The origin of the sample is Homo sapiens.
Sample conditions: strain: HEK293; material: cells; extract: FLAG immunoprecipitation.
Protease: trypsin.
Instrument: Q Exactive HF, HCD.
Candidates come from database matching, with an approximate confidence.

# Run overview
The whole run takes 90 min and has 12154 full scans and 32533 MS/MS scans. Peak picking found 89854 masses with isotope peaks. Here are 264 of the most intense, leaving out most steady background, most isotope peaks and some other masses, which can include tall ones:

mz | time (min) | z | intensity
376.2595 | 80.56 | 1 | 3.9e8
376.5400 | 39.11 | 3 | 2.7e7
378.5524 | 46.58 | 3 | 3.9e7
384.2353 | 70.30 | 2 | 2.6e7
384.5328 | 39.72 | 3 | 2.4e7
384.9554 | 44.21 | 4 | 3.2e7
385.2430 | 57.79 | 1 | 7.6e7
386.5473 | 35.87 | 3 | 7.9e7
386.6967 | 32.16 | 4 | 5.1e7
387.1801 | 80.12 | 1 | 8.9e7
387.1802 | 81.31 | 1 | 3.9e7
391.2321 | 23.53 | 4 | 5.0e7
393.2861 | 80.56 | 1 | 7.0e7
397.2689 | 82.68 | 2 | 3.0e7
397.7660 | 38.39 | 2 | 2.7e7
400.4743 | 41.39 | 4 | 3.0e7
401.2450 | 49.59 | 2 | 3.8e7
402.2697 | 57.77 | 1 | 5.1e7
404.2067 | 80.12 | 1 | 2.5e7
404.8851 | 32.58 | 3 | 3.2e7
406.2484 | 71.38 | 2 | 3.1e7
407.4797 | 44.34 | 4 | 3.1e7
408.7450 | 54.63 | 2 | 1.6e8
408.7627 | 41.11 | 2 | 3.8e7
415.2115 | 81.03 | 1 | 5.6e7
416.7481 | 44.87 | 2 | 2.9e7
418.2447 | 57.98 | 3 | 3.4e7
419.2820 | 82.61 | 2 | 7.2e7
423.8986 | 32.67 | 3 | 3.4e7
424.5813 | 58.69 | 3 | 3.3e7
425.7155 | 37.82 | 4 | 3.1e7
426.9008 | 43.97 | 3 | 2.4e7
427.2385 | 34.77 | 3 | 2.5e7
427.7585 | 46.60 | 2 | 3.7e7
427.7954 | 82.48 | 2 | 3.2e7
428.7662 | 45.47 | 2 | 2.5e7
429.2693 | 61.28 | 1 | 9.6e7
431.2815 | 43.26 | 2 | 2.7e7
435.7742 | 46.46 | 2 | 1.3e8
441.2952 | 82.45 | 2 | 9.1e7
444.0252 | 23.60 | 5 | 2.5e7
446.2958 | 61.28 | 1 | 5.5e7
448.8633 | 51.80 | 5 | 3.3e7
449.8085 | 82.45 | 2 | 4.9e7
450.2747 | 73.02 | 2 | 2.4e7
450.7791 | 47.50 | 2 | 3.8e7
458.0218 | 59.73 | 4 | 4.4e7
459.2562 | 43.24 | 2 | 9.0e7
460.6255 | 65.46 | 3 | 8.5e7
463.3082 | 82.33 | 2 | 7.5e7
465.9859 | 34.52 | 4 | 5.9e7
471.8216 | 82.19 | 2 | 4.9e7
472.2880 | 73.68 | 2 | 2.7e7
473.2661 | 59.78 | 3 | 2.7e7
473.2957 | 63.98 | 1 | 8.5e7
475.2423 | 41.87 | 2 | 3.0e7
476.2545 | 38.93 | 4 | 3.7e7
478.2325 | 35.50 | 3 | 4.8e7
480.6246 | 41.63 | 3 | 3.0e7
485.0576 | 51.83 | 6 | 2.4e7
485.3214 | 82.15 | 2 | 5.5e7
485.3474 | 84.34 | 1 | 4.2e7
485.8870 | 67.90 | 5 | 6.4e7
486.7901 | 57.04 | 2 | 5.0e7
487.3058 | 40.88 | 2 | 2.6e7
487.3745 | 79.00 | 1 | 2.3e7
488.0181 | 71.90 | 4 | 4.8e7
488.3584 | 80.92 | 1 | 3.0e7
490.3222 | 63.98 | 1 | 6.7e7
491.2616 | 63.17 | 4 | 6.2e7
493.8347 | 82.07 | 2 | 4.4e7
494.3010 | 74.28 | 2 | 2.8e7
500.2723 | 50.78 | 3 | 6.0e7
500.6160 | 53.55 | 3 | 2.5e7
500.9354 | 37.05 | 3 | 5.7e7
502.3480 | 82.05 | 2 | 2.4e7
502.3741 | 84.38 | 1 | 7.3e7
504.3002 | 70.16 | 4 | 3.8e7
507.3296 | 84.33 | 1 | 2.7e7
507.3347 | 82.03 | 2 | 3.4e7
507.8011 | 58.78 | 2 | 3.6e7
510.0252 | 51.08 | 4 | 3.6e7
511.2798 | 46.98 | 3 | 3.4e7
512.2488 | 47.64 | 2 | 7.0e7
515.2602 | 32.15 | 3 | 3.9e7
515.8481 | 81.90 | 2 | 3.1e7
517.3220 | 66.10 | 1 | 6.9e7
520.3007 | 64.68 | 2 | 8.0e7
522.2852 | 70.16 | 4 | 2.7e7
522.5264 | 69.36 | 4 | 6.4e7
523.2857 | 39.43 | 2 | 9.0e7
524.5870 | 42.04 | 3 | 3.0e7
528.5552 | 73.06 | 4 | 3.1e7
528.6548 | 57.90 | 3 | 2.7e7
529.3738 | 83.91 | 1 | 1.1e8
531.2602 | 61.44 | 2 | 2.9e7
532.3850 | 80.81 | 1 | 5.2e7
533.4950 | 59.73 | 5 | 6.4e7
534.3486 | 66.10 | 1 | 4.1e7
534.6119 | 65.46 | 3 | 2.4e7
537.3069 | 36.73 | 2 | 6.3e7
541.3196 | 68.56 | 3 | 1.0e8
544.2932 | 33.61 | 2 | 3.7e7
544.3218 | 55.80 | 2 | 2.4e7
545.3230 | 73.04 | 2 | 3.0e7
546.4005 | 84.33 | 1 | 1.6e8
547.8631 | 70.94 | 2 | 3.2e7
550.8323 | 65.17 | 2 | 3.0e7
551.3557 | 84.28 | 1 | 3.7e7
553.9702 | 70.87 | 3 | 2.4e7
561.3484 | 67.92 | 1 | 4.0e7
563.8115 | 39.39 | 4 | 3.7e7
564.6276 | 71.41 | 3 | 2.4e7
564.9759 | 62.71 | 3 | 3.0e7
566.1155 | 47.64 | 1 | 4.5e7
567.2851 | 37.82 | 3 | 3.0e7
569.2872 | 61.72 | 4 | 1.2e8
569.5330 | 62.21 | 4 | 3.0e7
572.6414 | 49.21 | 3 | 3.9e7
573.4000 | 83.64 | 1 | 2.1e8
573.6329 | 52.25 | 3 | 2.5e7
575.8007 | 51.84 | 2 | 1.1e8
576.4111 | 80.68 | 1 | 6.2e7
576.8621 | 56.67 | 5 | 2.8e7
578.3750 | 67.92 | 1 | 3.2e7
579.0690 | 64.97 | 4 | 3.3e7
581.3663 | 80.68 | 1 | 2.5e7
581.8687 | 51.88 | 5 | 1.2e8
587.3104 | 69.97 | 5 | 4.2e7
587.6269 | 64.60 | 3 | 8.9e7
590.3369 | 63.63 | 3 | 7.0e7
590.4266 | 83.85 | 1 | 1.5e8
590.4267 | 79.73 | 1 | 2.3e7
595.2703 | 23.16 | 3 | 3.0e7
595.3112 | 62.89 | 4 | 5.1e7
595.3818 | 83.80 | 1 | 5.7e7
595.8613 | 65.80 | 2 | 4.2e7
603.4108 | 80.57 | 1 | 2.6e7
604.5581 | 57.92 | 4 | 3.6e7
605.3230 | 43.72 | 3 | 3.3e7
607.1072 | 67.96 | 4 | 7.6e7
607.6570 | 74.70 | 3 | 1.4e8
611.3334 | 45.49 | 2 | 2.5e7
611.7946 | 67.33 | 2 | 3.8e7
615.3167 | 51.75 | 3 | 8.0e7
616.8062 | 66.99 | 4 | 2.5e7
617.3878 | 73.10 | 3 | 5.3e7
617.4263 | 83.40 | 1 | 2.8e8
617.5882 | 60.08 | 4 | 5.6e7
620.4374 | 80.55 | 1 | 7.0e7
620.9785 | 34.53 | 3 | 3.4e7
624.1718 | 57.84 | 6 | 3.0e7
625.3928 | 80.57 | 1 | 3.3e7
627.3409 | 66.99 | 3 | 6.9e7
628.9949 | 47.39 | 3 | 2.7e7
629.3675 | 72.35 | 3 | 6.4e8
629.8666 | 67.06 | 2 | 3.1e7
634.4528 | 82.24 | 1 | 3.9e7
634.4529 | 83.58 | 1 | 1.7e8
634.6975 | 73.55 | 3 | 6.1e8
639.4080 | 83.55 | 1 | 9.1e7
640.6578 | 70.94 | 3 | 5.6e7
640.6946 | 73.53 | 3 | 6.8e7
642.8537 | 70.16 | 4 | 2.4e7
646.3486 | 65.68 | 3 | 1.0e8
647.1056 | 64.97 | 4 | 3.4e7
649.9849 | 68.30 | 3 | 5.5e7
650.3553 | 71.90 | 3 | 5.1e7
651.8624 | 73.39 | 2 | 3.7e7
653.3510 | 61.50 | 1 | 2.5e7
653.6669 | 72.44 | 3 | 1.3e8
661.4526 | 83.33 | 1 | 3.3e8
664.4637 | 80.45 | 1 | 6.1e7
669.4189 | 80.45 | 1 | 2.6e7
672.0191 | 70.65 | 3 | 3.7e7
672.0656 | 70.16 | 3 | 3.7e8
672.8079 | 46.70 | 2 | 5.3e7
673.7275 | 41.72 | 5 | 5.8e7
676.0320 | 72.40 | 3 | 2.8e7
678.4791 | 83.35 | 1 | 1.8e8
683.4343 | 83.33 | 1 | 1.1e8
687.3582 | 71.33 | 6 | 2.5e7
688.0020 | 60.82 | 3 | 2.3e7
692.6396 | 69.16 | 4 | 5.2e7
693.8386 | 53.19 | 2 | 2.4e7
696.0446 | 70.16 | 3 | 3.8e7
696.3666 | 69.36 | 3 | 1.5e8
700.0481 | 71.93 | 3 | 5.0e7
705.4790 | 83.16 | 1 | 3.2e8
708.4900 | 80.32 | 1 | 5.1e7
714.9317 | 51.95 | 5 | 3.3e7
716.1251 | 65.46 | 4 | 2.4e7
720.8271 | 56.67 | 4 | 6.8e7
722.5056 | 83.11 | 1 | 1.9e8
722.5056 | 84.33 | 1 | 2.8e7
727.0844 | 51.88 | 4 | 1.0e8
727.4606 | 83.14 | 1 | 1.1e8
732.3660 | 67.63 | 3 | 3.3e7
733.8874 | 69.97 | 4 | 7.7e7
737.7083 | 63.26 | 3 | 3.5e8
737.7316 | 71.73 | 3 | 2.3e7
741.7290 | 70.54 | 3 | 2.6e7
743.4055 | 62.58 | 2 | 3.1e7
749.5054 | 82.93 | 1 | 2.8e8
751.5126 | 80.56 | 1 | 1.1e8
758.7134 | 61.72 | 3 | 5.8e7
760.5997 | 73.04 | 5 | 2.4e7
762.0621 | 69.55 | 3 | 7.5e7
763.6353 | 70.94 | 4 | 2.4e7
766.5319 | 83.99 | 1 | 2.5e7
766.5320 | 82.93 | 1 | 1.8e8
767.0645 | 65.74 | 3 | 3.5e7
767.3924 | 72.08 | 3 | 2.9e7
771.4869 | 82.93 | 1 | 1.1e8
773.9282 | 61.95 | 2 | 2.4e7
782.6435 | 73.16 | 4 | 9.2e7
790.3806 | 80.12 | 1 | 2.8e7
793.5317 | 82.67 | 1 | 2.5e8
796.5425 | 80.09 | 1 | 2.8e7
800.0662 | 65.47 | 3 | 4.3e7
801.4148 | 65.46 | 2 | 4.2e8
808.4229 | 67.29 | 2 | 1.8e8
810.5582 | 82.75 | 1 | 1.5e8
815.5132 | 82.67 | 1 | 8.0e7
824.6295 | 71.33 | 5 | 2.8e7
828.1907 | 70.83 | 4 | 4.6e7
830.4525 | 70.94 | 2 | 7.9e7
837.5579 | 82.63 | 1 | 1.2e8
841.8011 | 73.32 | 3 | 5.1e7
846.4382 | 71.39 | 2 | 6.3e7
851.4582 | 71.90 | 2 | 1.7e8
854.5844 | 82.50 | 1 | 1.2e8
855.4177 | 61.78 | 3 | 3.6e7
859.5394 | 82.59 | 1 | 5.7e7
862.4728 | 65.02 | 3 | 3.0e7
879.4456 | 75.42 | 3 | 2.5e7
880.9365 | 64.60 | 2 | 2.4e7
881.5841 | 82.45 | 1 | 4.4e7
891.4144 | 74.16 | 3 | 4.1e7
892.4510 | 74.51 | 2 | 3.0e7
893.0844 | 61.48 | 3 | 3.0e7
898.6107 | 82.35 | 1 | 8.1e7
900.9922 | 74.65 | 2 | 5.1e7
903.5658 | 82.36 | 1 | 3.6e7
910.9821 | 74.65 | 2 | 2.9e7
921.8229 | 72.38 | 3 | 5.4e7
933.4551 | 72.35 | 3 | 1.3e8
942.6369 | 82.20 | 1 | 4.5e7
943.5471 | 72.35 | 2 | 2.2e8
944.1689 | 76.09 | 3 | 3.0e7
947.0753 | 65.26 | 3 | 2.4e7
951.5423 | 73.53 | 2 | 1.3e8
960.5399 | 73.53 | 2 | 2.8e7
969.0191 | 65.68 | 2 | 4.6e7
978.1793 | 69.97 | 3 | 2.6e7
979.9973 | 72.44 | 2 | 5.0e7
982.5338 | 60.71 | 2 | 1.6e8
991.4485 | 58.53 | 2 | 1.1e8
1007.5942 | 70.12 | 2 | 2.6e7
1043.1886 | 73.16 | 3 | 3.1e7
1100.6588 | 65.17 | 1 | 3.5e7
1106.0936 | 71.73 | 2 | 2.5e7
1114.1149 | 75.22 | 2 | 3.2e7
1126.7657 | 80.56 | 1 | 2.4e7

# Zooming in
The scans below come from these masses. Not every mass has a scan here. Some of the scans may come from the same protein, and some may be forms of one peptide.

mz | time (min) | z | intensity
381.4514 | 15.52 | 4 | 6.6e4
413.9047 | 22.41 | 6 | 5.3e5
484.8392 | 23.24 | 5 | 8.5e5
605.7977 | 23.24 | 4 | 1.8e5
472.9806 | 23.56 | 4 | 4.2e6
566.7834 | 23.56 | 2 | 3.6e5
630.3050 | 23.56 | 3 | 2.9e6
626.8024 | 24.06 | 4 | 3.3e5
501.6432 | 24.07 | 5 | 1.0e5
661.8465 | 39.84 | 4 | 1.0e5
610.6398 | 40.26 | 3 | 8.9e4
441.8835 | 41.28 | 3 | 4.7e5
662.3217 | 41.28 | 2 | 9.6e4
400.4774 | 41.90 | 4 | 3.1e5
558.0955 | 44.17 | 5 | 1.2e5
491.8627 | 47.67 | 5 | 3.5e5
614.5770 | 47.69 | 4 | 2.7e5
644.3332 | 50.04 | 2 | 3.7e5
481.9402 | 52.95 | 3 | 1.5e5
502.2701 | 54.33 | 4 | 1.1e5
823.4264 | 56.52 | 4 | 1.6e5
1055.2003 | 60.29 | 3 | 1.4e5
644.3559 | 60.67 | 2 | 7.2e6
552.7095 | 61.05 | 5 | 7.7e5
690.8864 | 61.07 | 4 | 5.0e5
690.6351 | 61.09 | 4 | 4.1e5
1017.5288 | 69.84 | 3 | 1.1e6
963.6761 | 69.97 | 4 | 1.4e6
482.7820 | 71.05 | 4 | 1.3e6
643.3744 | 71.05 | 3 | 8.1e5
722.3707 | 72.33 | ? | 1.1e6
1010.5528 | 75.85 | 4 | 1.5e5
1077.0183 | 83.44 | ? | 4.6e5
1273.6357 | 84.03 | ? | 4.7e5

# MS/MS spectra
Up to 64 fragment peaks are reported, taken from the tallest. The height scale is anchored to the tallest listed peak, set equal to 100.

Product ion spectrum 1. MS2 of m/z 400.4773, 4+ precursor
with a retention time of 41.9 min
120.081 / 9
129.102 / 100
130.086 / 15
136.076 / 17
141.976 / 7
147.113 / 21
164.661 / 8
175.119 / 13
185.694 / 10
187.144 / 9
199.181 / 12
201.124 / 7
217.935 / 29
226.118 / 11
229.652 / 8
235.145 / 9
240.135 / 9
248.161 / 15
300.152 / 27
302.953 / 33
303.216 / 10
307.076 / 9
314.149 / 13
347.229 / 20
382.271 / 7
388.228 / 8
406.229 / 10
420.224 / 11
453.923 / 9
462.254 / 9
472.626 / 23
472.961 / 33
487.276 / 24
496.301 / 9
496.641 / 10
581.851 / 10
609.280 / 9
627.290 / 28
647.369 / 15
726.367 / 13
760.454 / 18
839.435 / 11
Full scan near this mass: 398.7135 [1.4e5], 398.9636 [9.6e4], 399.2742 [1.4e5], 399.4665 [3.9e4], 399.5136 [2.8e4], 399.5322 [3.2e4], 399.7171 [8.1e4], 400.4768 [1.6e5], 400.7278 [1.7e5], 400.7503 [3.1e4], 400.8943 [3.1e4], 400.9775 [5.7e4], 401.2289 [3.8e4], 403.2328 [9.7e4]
Interpretation: [Gln->pyro-Glu]-QKYSHVILGDKVTK (99%)
From: MAX gene-associated protein (MGA, Q8IWI9)
Identified fragments: y1-H2O+ at 129.102, y1-NH3+ at 130.086, imm Y at 136.076, y1+ at 147.113, y4-NH3++ at 229.652, b2+ at 240.135, y2+ at 248.161, b5++ at 314.149, y3+ at 347.229, b7++ at 420.224, y12+++ at 453.923, b5-H2O+ at 609.280, b5+ at 627.290, y6+ at 647.369, b6+ at 726.367, y7+ at 760.454, b7+ at 839.435

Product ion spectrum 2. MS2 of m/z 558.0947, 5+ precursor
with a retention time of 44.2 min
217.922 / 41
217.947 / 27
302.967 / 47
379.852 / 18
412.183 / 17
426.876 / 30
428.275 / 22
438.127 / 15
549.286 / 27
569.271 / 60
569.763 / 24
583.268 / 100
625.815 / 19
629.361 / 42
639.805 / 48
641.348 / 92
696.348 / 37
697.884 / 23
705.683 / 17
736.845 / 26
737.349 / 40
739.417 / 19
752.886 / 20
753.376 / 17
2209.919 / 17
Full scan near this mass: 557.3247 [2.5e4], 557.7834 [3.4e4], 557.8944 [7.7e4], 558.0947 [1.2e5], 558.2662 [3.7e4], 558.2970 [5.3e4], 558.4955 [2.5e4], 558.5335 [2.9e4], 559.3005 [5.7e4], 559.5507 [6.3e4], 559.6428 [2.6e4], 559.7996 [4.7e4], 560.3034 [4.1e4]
Interpretation: SSRGNGHFQGHLLLPGEQIQPKQEK selected as M+1 (60%)
From: MAX gene-associated protein (MGA, Q8IWI9), if the peptide is right
Identified fragments: internal-PGEQ at 412.183, b12+++ at 426.876, b11++ at 583.268, y5+ at 629.361, b12++ at 639.805, y11++ at 641.348, b13++ at 696.348, y12++ at 697.884, y6-H2O+ at 739.417, b14++ at 752.886

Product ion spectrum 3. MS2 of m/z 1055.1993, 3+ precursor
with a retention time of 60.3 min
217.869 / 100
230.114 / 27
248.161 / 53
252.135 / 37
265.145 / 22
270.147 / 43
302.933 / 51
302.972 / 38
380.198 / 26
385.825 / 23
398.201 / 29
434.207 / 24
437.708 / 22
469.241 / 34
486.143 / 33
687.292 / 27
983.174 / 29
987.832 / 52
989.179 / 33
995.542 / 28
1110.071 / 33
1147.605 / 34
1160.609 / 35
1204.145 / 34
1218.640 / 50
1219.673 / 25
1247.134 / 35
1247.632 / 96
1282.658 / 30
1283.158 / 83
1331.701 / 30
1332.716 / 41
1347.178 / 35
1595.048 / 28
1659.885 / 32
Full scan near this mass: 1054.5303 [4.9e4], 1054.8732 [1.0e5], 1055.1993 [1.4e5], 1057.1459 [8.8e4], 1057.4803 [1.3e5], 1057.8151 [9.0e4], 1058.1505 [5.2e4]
Interpretation: EAPATQASSTTQ[Deamidated]LTDTQVLAAENKSLAADTK selected as M+1 (55%) or EAPATQASSTTQLTDTQ[Deamidated]VLAAENKSLAADTK selected as M+1 (20%) or EAPATQASSTTQLTDTQVLAAENKSLAADTK selected as M+2 (10%)
Either deamidation, or the instrument picked a heavier isotope.
From: Melanoma-associated antigen D2 (MAGED2, Q9UNF1)
Identified fragments (first sequence): y2+ at 248.161, a3+ at 270.147, internal-PATQ at 398.201, internal-PATQA at 469.241, y21++ at 1110.071, y11+ at 1147.605, y22++ at 1160.609, y12+ at 1218.640, y24++ at 1247.632, y25++ at 1283.158, y13+ at 1331.701, y13+ M+1 at 1332.716, y26++ at 1347.178, y16+ at 1659.885

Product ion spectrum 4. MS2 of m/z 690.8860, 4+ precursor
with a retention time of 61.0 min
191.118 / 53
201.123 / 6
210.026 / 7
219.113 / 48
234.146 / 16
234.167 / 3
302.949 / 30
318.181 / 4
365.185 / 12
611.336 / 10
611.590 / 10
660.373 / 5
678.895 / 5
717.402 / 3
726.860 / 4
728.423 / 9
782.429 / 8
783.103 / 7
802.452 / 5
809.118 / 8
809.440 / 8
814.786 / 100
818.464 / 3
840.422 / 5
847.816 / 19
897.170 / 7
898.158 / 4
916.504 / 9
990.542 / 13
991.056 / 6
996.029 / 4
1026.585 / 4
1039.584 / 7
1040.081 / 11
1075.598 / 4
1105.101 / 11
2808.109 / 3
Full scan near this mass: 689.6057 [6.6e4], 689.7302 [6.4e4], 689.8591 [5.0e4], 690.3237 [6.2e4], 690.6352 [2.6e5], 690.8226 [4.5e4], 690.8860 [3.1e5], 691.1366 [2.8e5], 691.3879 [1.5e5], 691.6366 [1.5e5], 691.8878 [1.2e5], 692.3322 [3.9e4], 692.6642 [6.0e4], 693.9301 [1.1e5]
Interpretation: AFVPAKRPIAARPSPGGVFTQFVMSK selected as M+1 (60%)
From: MAX gene-associated protein (MGA, Q8IWI9), if the peptide is right
Identified fragments: a2+ at 191.118, b2+ at 219.113, y2+ at 234.146, b3+ at 318.181, y3+ at 365.185, y22+++ at 782.429, y23+++ at 814.786, y7+ at 840.422, y24+++ at 847.816

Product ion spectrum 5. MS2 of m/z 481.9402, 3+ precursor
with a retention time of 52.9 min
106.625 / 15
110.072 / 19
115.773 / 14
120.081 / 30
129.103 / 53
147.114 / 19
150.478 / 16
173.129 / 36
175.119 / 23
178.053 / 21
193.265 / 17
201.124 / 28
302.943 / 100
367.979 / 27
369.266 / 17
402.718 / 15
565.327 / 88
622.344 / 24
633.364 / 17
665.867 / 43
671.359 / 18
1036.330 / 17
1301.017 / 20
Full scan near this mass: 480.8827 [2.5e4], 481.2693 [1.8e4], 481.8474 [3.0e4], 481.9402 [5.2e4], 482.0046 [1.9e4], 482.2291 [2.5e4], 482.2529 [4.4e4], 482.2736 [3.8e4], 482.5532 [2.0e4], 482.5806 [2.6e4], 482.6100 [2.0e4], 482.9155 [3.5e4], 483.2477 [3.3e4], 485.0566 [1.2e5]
Interpretation: ISNPSAFSIVPRR (90%)
From: MAX gene-associated protein (MGA, Q8IWI9)
Identified fragments: imm F at 120.081, a2+ at 173.129, y1+ at 175.119, b2+ at 201.124, y10++ at 565.327, y11++ at 622.344, y12++ at 665.867

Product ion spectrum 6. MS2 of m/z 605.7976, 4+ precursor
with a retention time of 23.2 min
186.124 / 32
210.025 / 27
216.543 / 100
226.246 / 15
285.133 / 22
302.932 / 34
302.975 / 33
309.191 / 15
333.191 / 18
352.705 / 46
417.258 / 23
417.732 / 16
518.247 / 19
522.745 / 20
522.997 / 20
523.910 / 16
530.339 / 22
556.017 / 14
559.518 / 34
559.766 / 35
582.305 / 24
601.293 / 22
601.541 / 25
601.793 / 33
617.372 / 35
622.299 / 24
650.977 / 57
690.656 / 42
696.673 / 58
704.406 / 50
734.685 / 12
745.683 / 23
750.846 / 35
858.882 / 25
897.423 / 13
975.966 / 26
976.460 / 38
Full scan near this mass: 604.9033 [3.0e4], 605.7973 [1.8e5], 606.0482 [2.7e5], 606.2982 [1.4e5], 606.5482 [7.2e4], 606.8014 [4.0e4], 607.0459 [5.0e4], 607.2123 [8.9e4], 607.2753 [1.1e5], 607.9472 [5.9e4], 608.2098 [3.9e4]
Interpretation: GKFHSASASRNEGGNSESSLKNR (90%)
From: MAX gene-associated protein (MGA, Q8IWI9)
Identified fragments: b2+ at 186.124, internal-FH at 285.133, y5++ at 309.191, b3+ at 333.191, y6++ at 352.705, y3+ at 417.258, y4+ at 530.339, y21++++ at 559.518, y21++++ M+1 at 559.766, prec-H2O++++ at 601.293, prec-NH3++++ at 601.541, prec-NH3++++ M+1 at 601.793, y5+ at 617.372, y19+++ at 650.977, y20+++ at 696.673, y6+ at 704.406, y21+++ at 745.683, b15++ at 750.846, b17++ at 858.882, y19++ at 975.966, y19++ M+1 at 976.460

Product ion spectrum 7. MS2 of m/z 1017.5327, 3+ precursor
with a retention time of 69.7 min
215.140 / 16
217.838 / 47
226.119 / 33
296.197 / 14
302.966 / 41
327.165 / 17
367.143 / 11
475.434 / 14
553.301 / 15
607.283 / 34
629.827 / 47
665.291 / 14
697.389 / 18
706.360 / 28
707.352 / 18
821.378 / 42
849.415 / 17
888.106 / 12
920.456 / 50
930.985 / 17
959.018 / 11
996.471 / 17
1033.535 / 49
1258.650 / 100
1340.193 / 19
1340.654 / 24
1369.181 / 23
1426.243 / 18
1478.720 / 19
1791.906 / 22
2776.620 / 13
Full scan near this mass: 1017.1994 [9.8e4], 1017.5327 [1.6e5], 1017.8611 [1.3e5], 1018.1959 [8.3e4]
Interpretation: VTLGPTQVFLANKDSGYPQIVDVSNMQK selected as M+1 (80%) or VTLGPTQVFLAN[Deamidated]KDSGYPQIVDVSNMQK (10%)
Either deamidation, or the instrument picked a heavier isotope.
From: MAX gene-associated protein (MGA, Q8IWI9)
Identified fragments (first sequence): internal-TL at 215.140, internal-PQ at 226.119, b3-H2O+ at 296.197, internal-PTQ at 327.165, internal-PQIVD at 553.301, y5+ at 607.283, y11++ at 629.827, b7+ at 697.389, y6+ at 706.360, y7+ at 821.378, y8+ at 920.456, y9+ at 1033.535, y11+ at 1258.650, y24++ at 1340.193, y13+ at 1478.720, b17+ at 1791.906

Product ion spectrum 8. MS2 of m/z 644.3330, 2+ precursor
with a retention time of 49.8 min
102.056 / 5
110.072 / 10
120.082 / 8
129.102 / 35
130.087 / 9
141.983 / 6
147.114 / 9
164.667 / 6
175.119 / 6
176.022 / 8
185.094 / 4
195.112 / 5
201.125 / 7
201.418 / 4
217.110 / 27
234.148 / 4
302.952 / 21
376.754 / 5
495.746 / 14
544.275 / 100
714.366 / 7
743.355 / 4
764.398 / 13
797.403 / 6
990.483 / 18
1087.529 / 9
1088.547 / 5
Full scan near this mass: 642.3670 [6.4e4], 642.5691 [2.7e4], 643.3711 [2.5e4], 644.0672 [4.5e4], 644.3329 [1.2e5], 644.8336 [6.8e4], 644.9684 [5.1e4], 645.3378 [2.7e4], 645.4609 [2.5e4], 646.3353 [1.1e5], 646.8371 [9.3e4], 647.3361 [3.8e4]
Interpretation: ISPPEPQSFASK (90%)
From: MAX gene-associated protein (MGA, Q8IWI9)
Identified fragments: imm E at 102.056, imm F at 120.082, y1-H2O+ at 129.102, y1-NH3+ at 130.087, y1+ at 147.114, internal-SP at 185.094, internal-PP at 195.112, b2+ at 201.125, y2+ at 234.148, y9++ at 495.746, y10++ at 544.275, y7+ at 764.398, y9+ at 990.483, y10+ at 1087.529

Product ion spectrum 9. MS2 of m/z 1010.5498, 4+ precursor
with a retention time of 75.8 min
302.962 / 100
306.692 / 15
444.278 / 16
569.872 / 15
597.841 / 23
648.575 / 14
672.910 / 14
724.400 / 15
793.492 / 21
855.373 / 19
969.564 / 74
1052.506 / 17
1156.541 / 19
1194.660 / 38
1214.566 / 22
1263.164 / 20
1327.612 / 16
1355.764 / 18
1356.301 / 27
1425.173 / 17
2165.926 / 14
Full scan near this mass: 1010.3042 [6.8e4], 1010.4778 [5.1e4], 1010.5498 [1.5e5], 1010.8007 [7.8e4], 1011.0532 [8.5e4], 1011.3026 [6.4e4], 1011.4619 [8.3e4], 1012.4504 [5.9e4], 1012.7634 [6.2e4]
Interpretation: VEGEVDPEPVYIPTPSVIEPMKPLLLPQPEVLSPTVK selected as M+2 (60%)
From: MAX gene-associated protein (MGA, Q8IWI9), if the peptide is right
Identified fragments: y4+ at 444.278, y11++ at 597.841, b8+ at 855.373, y9+ at 969.564, y11+ at 1194.660, b11+ at 1214.566, y25++ at 1355.764

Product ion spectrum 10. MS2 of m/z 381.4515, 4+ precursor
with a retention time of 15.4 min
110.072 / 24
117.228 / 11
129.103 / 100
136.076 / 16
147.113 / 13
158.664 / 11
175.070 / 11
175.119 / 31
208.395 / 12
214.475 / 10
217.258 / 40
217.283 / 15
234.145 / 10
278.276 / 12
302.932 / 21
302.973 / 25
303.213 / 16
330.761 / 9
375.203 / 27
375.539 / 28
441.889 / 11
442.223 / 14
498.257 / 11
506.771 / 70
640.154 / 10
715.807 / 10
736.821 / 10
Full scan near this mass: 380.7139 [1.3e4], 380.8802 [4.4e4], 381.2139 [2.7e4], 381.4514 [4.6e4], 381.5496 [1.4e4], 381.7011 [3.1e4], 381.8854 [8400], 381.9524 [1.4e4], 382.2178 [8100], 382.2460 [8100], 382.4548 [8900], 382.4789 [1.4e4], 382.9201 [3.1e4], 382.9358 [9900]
Interpretation: unassigned

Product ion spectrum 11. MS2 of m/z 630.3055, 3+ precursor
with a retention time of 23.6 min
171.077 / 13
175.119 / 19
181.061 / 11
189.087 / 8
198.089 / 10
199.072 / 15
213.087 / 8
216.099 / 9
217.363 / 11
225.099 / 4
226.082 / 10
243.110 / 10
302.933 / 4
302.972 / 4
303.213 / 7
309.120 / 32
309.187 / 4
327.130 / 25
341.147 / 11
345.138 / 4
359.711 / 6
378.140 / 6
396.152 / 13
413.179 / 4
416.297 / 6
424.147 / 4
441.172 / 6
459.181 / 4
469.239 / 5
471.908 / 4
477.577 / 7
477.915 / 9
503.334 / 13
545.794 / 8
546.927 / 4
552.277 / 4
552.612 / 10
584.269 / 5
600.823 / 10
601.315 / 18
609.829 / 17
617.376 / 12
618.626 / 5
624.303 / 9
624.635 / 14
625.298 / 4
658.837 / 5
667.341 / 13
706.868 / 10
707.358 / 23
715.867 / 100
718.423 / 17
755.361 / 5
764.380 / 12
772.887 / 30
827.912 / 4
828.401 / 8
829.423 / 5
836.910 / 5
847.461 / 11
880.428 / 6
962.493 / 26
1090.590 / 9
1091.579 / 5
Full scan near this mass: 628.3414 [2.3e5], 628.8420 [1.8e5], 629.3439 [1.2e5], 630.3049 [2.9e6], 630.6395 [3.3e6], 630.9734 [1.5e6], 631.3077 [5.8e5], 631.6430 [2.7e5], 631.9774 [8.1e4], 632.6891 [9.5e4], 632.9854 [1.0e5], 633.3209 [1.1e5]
Interpretation: ESQNPDQKDETNSIKR (99%)
From: MAX gene-associated protein (MGA, Q8IWI9)
Identified fragments: y1+ at 175.119, a2+ at 189.087, internal-SQ-H2O at 198.089, b2-H2O+ at 199.072, internal-PD at 213.087, internal-SQ at 216.099, internal-QN at 243.110, y2+ at 303.213, y5++ at 309.187, b3-H2O+ at 327.130, internal-PDQ at 341.147, b3+ at 345.138, y6++ at 359.711, y3+ at 416.297, b4-H2O+ at 441.172, b4+ at 459.181, internal-PDQK at 469.239, y4+ at 503.334, y9++ at 545.794, internal-PDQKD at 584.269, y10-H2O++ at 600.823, y10-NH3++ at 601.315, y10++ at 609.829, y5+ at 617.376, prec-H2O+++ at 624.303, prec-NH3+++ at 624.635, y11-NH3++ at 658.837, y11++ at 667.341, y12-H2O++ at 706.868, y12-NH3++ at 707.358, y12++ at 715.867, y6+ at 718.423, y13-NH3++ at 764.380, y13++ at 772.887, y14-H2O++ at 827.912, y14-NH3++ at 828.401, y14++ at 836.910, y7+ at 847.461, y15++ at 880.428, y8+ at 962.493, y9+ at 1090.590

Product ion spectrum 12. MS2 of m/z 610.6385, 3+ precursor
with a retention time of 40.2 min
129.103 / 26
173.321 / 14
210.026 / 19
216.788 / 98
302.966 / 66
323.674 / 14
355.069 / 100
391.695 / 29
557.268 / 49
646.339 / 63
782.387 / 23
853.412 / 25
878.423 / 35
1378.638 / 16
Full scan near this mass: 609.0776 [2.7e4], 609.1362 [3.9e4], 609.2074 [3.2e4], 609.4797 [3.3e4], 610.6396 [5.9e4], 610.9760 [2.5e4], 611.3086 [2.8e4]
Interpretation: KQNADPQAVTMPATETK (90%)
From: Melanoma-associated antigen D2 (MAGED2, Q9UNF1)
Identified fragments: y1-H2O+ at 129.103, y6++ at 323.674, b7++ at 391.695, b5+ at 557.268, y6+ at 646.339, b7+ at 782.387, b8+ at 853.412, y8+ at 878.423

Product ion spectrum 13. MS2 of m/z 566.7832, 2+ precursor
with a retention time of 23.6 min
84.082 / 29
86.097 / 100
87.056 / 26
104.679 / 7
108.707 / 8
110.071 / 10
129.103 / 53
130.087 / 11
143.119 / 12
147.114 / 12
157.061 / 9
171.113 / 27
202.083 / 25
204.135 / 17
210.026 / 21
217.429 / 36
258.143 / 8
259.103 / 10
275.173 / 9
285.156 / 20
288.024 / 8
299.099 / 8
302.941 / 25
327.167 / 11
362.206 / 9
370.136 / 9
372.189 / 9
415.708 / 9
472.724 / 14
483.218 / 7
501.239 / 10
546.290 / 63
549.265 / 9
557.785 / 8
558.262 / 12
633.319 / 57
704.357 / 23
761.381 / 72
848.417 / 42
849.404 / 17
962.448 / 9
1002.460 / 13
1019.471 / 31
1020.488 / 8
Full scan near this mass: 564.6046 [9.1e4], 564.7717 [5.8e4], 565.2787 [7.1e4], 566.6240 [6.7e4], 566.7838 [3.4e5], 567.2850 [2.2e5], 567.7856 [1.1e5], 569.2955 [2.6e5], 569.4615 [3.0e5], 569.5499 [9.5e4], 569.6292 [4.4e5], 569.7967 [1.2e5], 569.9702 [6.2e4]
Interpretation: LGNSGASPSSAGK (99%)
From: MAX gene-associated protein (MGA, Q8IWI9)
Identified fragments: imm K-NH3 at 84.082, imm L/I at 86.097, imm N at 87.056, y1-H2O+ at 129.103, y1-NH3+ at 130.087, a2+ at 143.119, y1+ at 147.114, b2+ at 171.113, internal-NS at 202.083, y2+ at 204.135, y3-NH3+ at 258.143, internal-GNS at 259.103, y3+ at 275.173, b3+ at 285.156, y4+ at 362.206, b4+ at 372.189, y10-H2O++ at 415.708, y11-H2O++ at 472.724, b6-NH3+ at 483.218, y12-H2O++ at 501.239, y6+ at 546.290, prec-H2O++ at 557.785, prec-NH3++ at 558.262, y7+ at 633.319, y8+ at 704.357, y9+ at 761.381, y10+ at 848.417, y11+ at 962.448, y12-NH3+ at 1002.460, y12+ at 1019.471

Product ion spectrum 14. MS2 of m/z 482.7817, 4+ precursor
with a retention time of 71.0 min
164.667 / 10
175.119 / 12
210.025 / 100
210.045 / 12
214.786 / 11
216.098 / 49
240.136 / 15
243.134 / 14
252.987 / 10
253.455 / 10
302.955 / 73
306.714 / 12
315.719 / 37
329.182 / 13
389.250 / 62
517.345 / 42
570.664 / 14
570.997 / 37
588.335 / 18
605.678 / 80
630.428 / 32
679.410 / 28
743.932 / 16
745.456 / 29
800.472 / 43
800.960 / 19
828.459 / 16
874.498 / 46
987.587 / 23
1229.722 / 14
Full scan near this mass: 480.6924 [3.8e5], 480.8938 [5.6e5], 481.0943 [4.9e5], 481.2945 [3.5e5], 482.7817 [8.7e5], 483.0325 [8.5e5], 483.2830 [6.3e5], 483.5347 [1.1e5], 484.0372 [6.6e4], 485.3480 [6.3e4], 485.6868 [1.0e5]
Interpretation: ISQLEKELIEDLKTLR (99%)
From: MAX gene-associated protein (MGA, Q8IWI9)
Identified fragments: y1+ at 175.119, internal-SQ at 216.098, internal-LE at 243.134, y5-H2O++ at 306.714, y5++ at 315.719, b3+ at 329.182, y3+ at 389.250, y4+ at 517.345, y15+++ at 605.678, y5+ at 630.428, y11++ at 679.410, y12++ at 743.932, y6+ at 745.456, y13++ at 800.472, b7+ at 828.459, y7+ at 874.498, y8+ at 987.587, y10+ at 1229.722

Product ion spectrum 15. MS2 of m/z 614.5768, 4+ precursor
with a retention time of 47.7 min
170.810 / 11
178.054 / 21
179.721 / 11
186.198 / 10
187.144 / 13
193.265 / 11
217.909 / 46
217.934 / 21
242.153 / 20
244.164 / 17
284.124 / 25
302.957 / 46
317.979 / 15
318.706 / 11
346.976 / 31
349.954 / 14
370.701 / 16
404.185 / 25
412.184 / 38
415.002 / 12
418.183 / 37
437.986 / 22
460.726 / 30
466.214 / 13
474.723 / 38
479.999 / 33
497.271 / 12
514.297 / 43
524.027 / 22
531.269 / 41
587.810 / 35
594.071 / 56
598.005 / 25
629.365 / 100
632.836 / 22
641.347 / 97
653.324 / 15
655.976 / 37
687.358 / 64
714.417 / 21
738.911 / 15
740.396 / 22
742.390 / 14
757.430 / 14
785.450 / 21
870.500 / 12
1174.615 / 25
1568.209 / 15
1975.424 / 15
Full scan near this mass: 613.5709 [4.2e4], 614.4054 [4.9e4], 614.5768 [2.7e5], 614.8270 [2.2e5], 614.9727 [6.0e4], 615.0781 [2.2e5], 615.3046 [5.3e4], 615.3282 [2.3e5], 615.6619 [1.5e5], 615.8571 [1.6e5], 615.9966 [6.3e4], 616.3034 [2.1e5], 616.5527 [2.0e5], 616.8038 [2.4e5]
Interpretation: GNGHFQGHLLLPGEQIQPKQEK (90%)
From: MAX gene-associated protein (MGA, Q8IWI9)
Identified fragments: internal-PGE at 284.124, y6-NH3++ at 370.701, internal-PGEQ at 412.184, b8++ at 418.183, b9-NH3++ at 466.214, b9++ at 474.723, y4-H2O+ at 514.297, b10++ at 531.269, b11++ at 587.810, y5+ at 629.365, y11-NH3++ at 632.836, y11++ at 641.347, internal-PGEQIQ at 653.324, y6-NH3+ at 740.396, y6+ at 757.430, y7+ at 870.500, b11+ at 1174.615

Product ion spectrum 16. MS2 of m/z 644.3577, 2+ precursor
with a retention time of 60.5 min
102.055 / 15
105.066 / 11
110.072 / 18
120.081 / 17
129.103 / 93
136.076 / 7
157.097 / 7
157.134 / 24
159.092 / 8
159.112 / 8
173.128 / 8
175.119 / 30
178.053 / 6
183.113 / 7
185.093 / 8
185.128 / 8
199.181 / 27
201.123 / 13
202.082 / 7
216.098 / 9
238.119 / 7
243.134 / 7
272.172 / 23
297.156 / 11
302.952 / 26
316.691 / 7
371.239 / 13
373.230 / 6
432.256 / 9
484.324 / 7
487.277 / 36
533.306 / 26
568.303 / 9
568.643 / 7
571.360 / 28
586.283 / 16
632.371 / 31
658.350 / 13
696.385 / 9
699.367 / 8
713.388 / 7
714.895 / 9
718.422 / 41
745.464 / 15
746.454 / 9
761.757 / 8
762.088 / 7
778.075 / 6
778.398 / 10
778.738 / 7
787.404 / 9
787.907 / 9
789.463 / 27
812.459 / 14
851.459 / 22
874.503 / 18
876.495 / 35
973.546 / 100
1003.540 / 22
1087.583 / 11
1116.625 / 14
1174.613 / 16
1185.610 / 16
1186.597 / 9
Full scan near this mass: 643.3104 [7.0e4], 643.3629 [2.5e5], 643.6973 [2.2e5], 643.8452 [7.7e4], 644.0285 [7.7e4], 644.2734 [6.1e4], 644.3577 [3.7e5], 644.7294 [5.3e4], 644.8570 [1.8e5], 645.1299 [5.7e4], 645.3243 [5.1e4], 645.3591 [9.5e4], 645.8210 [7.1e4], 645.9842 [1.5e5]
Relative to scan 5, this peptide measures about 156.10 Da lighter. Recurring here: scan 5's b2+ and y1+. Moved by the same mass, divided by the ion's charge: that scan's y10++ to 487.277 (y9++ here).
Interpretation: ISNPSAFSIVPR (99%)
From: MAX gene-associated protein (MGA, Q8IWI9)
Identified fragments: imm F at 120.081, a2+ at 173.128, y1+ at 175.119, b2-H2O+ at 183.113, b2+ at 201.123, y2+ at 272.172, b3-H2O+ at 297.156, y3+ at 371.239, y4+ at 484.324, y9++ at 487.277, y5+ at 571.360, y6+ at 718.422, y7+ at 789.463, y8+ at 876.495, y9+ at 973.546, y10+ at 1087.583, y11+ at 1174.613

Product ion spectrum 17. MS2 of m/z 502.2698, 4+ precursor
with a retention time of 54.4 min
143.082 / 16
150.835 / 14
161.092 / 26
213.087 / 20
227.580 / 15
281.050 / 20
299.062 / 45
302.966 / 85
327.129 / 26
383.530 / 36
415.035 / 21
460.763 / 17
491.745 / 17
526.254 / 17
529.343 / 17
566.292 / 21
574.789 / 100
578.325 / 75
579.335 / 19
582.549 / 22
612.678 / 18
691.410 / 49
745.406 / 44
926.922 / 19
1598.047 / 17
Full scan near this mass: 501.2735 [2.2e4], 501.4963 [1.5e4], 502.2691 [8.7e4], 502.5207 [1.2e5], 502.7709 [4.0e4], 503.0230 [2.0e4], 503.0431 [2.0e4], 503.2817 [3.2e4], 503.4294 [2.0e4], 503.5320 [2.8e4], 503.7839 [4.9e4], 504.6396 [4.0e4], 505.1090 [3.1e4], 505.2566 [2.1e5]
Interpretation: STVKISELPDNMLSTSRK (90%)
From: MAX gene-associated protein (MGA, Q8IWI9)
Identified fragments: a2+ at 161.092, internal-PD at 213.087, internal-PDN at 327.129, y10+++ at 383.530, y9++ at 526.254, y10++ at 574.789, y5+ at 578.325, y6+ at 691.410, b7+ at 745.406

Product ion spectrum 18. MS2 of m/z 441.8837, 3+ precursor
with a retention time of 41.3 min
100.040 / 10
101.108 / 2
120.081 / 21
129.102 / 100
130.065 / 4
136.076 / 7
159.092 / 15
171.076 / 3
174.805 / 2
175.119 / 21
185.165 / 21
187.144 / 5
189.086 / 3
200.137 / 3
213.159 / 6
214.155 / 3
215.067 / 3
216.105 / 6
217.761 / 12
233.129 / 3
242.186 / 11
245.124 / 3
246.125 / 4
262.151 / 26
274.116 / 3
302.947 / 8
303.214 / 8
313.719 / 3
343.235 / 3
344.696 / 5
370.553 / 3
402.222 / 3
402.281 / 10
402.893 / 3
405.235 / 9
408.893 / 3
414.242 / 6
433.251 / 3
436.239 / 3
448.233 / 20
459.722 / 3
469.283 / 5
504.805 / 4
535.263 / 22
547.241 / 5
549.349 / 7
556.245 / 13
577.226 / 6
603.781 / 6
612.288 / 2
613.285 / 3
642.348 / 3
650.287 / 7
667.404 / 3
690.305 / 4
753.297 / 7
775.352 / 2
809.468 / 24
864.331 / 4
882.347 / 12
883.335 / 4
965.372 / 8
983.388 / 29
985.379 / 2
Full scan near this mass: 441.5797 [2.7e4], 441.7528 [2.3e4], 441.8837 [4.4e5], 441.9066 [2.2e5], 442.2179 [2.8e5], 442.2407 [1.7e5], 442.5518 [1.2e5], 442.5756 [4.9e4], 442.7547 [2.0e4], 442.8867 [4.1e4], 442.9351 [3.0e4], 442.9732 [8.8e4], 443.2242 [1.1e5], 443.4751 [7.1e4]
Interpretation: VLKTECDSWSR (99%)
From: MAX gene-associated protein (MGA, Q8IWI9)
Identified fragments: imm K at 101.108, imm W at 159.092, y1+ at 175.119, a2+ at 185.165, b2+ at 213.159, y3-NH3++ at 216.105, internal-LK at 242.186, y2-NH3+ at 245.124, internal-SW-CO at 246.125, y2+ at 262.151, internal-SW at 274.116, internal-LKT at 343.235, y3+ at 448.233, y4+ at 535.263, y9-H2O++ at 547.241, y9++ at 556.245, y10-H2O++ at 603.781, y5+ at 650.287, y6+ at 753.297, y7-H2O+ at 864.331, y7+ at 882.347, y8-H2O+ at 965.372, y8+ at 983.388

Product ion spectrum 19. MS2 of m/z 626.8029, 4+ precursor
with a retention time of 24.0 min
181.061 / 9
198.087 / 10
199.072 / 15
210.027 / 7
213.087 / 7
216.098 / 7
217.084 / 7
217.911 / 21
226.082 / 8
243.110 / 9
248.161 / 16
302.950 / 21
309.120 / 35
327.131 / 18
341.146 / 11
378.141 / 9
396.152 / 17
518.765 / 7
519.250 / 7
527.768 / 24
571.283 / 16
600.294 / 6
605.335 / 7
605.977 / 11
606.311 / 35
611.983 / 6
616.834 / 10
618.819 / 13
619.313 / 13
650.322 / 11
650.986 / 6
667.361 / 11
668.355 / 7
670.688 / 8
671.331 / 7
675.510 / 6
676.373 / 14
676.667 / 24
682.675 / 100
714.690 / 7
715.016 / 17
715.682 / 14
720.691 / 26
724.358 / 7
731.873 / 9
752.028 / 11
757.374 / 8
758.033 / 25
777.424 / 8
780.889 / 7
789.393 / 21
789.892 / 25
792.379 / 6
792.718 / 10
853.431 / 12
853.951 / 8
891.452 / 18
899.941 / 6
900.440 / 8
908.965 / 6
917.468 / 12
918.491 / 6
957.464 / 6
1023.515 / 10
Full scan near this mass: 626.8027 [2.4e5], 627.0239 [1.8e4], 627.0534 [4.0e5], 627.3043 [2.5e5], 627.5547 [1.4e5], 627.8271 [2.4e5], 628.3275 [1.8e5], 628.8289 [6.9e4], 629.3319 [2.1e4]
Compared with scan 11, the neutral mass is about 615.29 Da heavier. Shifted by that mass, divided by the ion's charge: scan 11's y2+ to 918.491 (y7+ here), y5++ to 616.834 (y10++ here), y6++ to 667.361 (y11++ here), y9++ to 853.431 (y14++ here), y10++ to 917.468 (y15++ here).
Interpretation: ESQNPDQKDETNSIKREQETK (99%)
From: MAX gene-associated protein (MGA, Q8IWI9)
Identified fragments: b2-H2O+ at 199.072, b2+ at 217.084, y2+ at 248.161, b3-H2O+ at 327.131, internal-PDQ at 341.146, y15+++ at 611.983, y10++ at 616.834, y16+++ at 650.322, y11++ at 667.361, y17+++ at 682.675, y18+++ at 720.691, y12++ at 731.873, y13-NH3++ at 780.889, y13++ at 789.393, y13++ M+1 at 789.892, y20+++ at 792.379, y20+++ M+1 at 792.718, y14++ at 853.431, y15-NH3++ at 908.965, y15++ at 917.468, y7+ at 918.491, y17++ at 1023.515

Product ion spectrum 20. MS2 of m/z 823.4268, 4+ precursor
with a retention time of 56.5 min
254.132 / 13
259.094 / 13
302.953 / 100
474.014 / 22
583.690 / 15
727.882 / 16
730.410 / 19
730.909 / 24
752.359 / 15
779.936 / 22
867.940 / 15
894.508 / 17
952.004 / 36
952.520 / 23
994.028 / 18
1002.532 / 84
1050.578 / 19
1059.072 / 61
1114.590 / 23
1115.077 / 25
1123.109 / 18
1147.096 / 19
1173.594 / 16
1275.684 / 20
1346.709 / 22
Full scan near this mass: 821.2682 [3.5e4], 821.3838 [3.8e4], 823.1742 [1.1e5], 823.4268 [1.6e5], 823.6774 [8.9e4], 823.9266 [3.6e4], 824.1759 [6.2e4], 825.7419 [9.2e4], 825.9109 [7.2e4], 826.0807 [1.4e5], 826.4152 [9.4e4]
Interpretation: EAPATQASSTTQLTDTQVLAAENKSLAADTKK selected as M+1 (90%)
From: Melanoma-associated antigen D2 (MAGED2, Q9UNF1)
Identified fragments: y14++ at 730.410, y14++ M+1 at 730.909, y15++ at 779.936, y17++ at 894.508, y18++ at 952.004, y19-NH3++ at 994.028, y19++ at 1002.532, y20-NH3++ at 1050.578, y20++ at 1059.072, y21-NH3++ at 1114.590, y21++ at 1123.109, y12+ at 1275.684, y13+ at 1346.709

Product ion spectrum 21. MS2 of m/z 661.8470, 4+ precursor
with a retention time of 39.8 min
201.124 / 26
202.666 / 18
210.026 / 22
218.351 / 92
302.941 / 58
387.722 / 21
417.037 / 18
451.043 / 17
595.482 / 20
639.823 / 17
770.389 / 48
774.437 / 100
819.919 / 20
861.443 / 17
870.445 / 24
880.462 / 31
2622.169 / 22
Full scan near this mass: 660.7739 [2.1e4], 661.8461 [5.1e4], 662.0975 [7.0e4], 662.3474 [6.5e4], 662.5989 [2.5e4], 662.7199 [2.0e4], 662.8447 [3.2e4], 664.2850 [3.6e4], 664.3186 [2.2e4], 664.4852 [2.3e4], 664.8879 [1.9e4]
Interpretation: SLAADTKKQNADPQAVTMPATETKK (60%)
From: Melanoma-associated antigen D2 (MAGED2, Q9UNF1), if the peptide is right
Identified fragments: b2+ at 201.124, y7++ at 387.722, b15++ at 770.389, y7+ at 774.437, b16++ at 819.919, b17-H2O++ at 861.443, b17++ at 870.445

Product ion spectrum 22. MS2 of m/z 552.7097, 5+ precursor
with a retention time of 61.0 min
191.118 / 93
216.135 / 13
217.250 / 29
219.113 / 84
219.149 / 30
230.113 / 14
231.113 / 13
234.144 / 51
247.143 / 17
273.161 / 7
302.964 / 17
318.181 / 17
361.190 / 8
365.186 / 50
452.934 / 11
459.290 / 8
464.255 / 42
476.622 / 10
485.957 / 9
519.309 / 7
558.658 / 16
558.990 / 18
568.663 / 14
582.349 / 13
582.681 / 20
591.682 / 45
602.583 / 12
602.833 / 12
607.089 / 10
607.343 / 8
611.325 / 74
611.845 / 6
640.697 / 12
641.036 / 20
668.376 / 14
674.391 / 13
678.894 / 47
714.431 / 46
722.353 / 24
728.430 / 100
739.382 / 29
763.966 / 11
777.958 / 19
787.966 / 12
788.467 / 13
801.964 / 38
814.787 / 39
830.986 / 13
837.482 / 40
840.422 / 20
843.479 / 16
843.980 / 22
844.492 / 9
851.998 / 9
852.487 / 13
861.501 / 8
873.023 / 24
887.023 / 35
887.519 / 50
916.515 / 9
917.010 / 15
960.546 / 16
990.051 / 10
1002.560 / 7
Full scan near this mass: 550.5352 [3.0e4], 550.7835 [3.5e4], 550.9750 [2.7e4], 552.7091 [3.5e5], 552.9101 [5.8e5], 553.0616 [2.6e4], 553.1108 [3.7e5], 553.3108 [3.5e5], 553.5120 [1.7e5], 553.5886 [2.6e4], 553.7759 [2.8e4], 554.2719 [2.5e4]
Interpretation: AFVPAKRPIAARPSPGGVFTQFVMSK (90%)
From: MAX gene-associated protein (MGA, Q8IWI9)
Identified fragments: a2+ at 191.118, y2-H2O+ at 216.135, b2+ at 219.113, internal-FV-CO at 219.149, internal-TQ at 230.113, y2+ at 234.144, internal-FV at 247.143, b3+ at 318.181, y6-H2O++ at 361.190, y3+ at 365.186, b13+++ at 459.290, y4+ at 464.255, b17+++ at 558.658, b17+++ M+1 at 558.990, b18+++ at 591.682, y5+ at 611.325, b19+++ at 640.697, b19+++ M+1 at 641.036, b20+++ at 674.391, y6-NH3+ at 722.353, y6+ at 739.382, y23+++ at 814.787, b17++ at 837.482, y7+ at 840.422, b18++ at 887.023, b18++ M+1 at 887.519, b19++ at 960.546, b20-NH3++ at 1002.560

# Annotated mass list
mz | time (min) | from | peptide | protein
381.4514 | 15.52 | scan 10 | unknown | -
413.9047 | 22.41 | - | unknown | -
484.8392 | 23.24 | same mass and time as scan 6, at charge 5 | GKFHSASASRNEGGNSESSLKNR | MGA
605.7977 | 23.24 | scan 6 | GKFHSASASRNEGGNSESSLKNR | MGA
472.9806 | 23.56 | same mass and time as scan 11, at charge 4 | ESQNPDQKDETNSIKR | MGA
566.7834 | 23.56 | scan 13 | LGNSGASPSSAGK | MGA
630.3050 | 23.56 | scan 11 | ESQNPDQKDETNSIKR | MGA
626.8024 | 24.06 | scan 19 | ESQNPDQKDETNSIKREQETK | MGA
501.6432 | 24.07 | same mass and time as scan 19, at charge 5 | ESQNPDQKDETNSIKREQETK | MGA
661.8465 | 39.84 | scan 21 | SLAADTKKQNADPQAVTMPATETKK (uncertain) | MAGED2, if the peptide is right
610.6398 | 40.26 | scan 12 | KQNADPQAVTMPATETK | MAGED2
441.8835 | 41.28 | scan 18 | VLKTECDSWSR | MGA
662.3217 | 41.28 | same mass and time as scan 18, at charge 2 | VLKTECDSWSR | MGA
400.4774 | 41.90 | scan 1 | [Gln->pyro-Glu]-QKYSHVILGDKVTK | MGA
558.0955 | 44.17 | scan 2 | SSRGNGHFQGHLLLPGEQIQPKQEK selected as M+1 (uncertain) | MGA, if the peptide is right
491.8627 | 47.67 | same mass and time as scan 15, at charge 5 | GNGHFQGHLLLPGEQIQPKQEK | MGA
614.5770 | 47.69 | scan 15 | GNGHFQGHLLLPGEQIQPKQEK | MGA
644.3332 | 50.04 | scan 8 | ISPPEPQSFASK | MGA
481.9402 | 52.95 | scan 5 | ISNPSAFSIVPRR | MGA
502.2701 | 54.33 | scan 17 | STVKISELPDNMLSTSRK | MGA
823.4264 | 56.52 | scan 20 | EAPATQASSTTQLTDTQVLAAENKSLAADTKK selected as M+1 | MAGED2
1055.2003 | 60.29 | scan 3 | EAPATQASSTTQ[Deamidated]LTDTQVLAAENKSLAADTK selected as M+1 (uncertain) | MAGED2
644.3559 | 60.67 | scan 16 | ISNPSAFSIVPR | MGA
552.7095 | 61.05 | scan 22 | AFVPAKRPIAARPSPGGVFTQFVMSK | MGA
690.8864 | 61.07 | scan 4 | AFVPAKRPIAARPSPGGVFTQFVMSK selected as M+1 (uncertain) | MGA, if the peptide is right
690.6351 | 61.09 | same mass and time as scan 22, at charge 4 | AFVPAKRPIAARPSPGGVFTQFVMSK | MGA
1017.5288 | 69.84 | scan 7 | VTLGPTQVFLANKDSGYPQIVDVSNMQK selected as M+1 (uncertain) | MGA
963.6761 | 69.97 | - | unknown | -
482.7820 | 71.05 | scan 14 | ISQLEKELIEDLKTLR | MGA
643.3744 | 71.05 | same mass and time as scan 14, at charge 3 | ISQLEKELIEDLKTLR | MGA
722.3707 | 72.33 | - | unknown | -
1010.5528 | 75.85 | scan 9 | VEGEVDPEPVYIPTPSVIEPMKPLLLPQPEVLSPTVK selected as M+2 (uncertain) | MGA, if the peptide is right
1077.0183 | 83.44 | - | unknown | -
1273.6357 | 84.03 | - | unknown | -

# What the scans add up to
- Scans 1, 5, 6, 7, 8, 11, 13, 14, 15, 16, 17, 18, 19 and 22: 14 peptides of MAX gene-associated protein (MGA, Q8IWI9). These scans cover residues 479-496, 703-718, 797-819, 927-940, 1520-1545, 1904-1915, 1971-1991, 2236-2259, 2266-2287, 2711-2738 and 3053-3065 of its 3065 residues. Scans 2, 4 and 9 may belong here too.
- Scans 3, 12 and 20: 3 peptides of Melanoma-associated antigen D2 (MAGED2, Q9UNF1). These scans cover residues 77-124 of its 606 residues. Scan 21 may belong here too.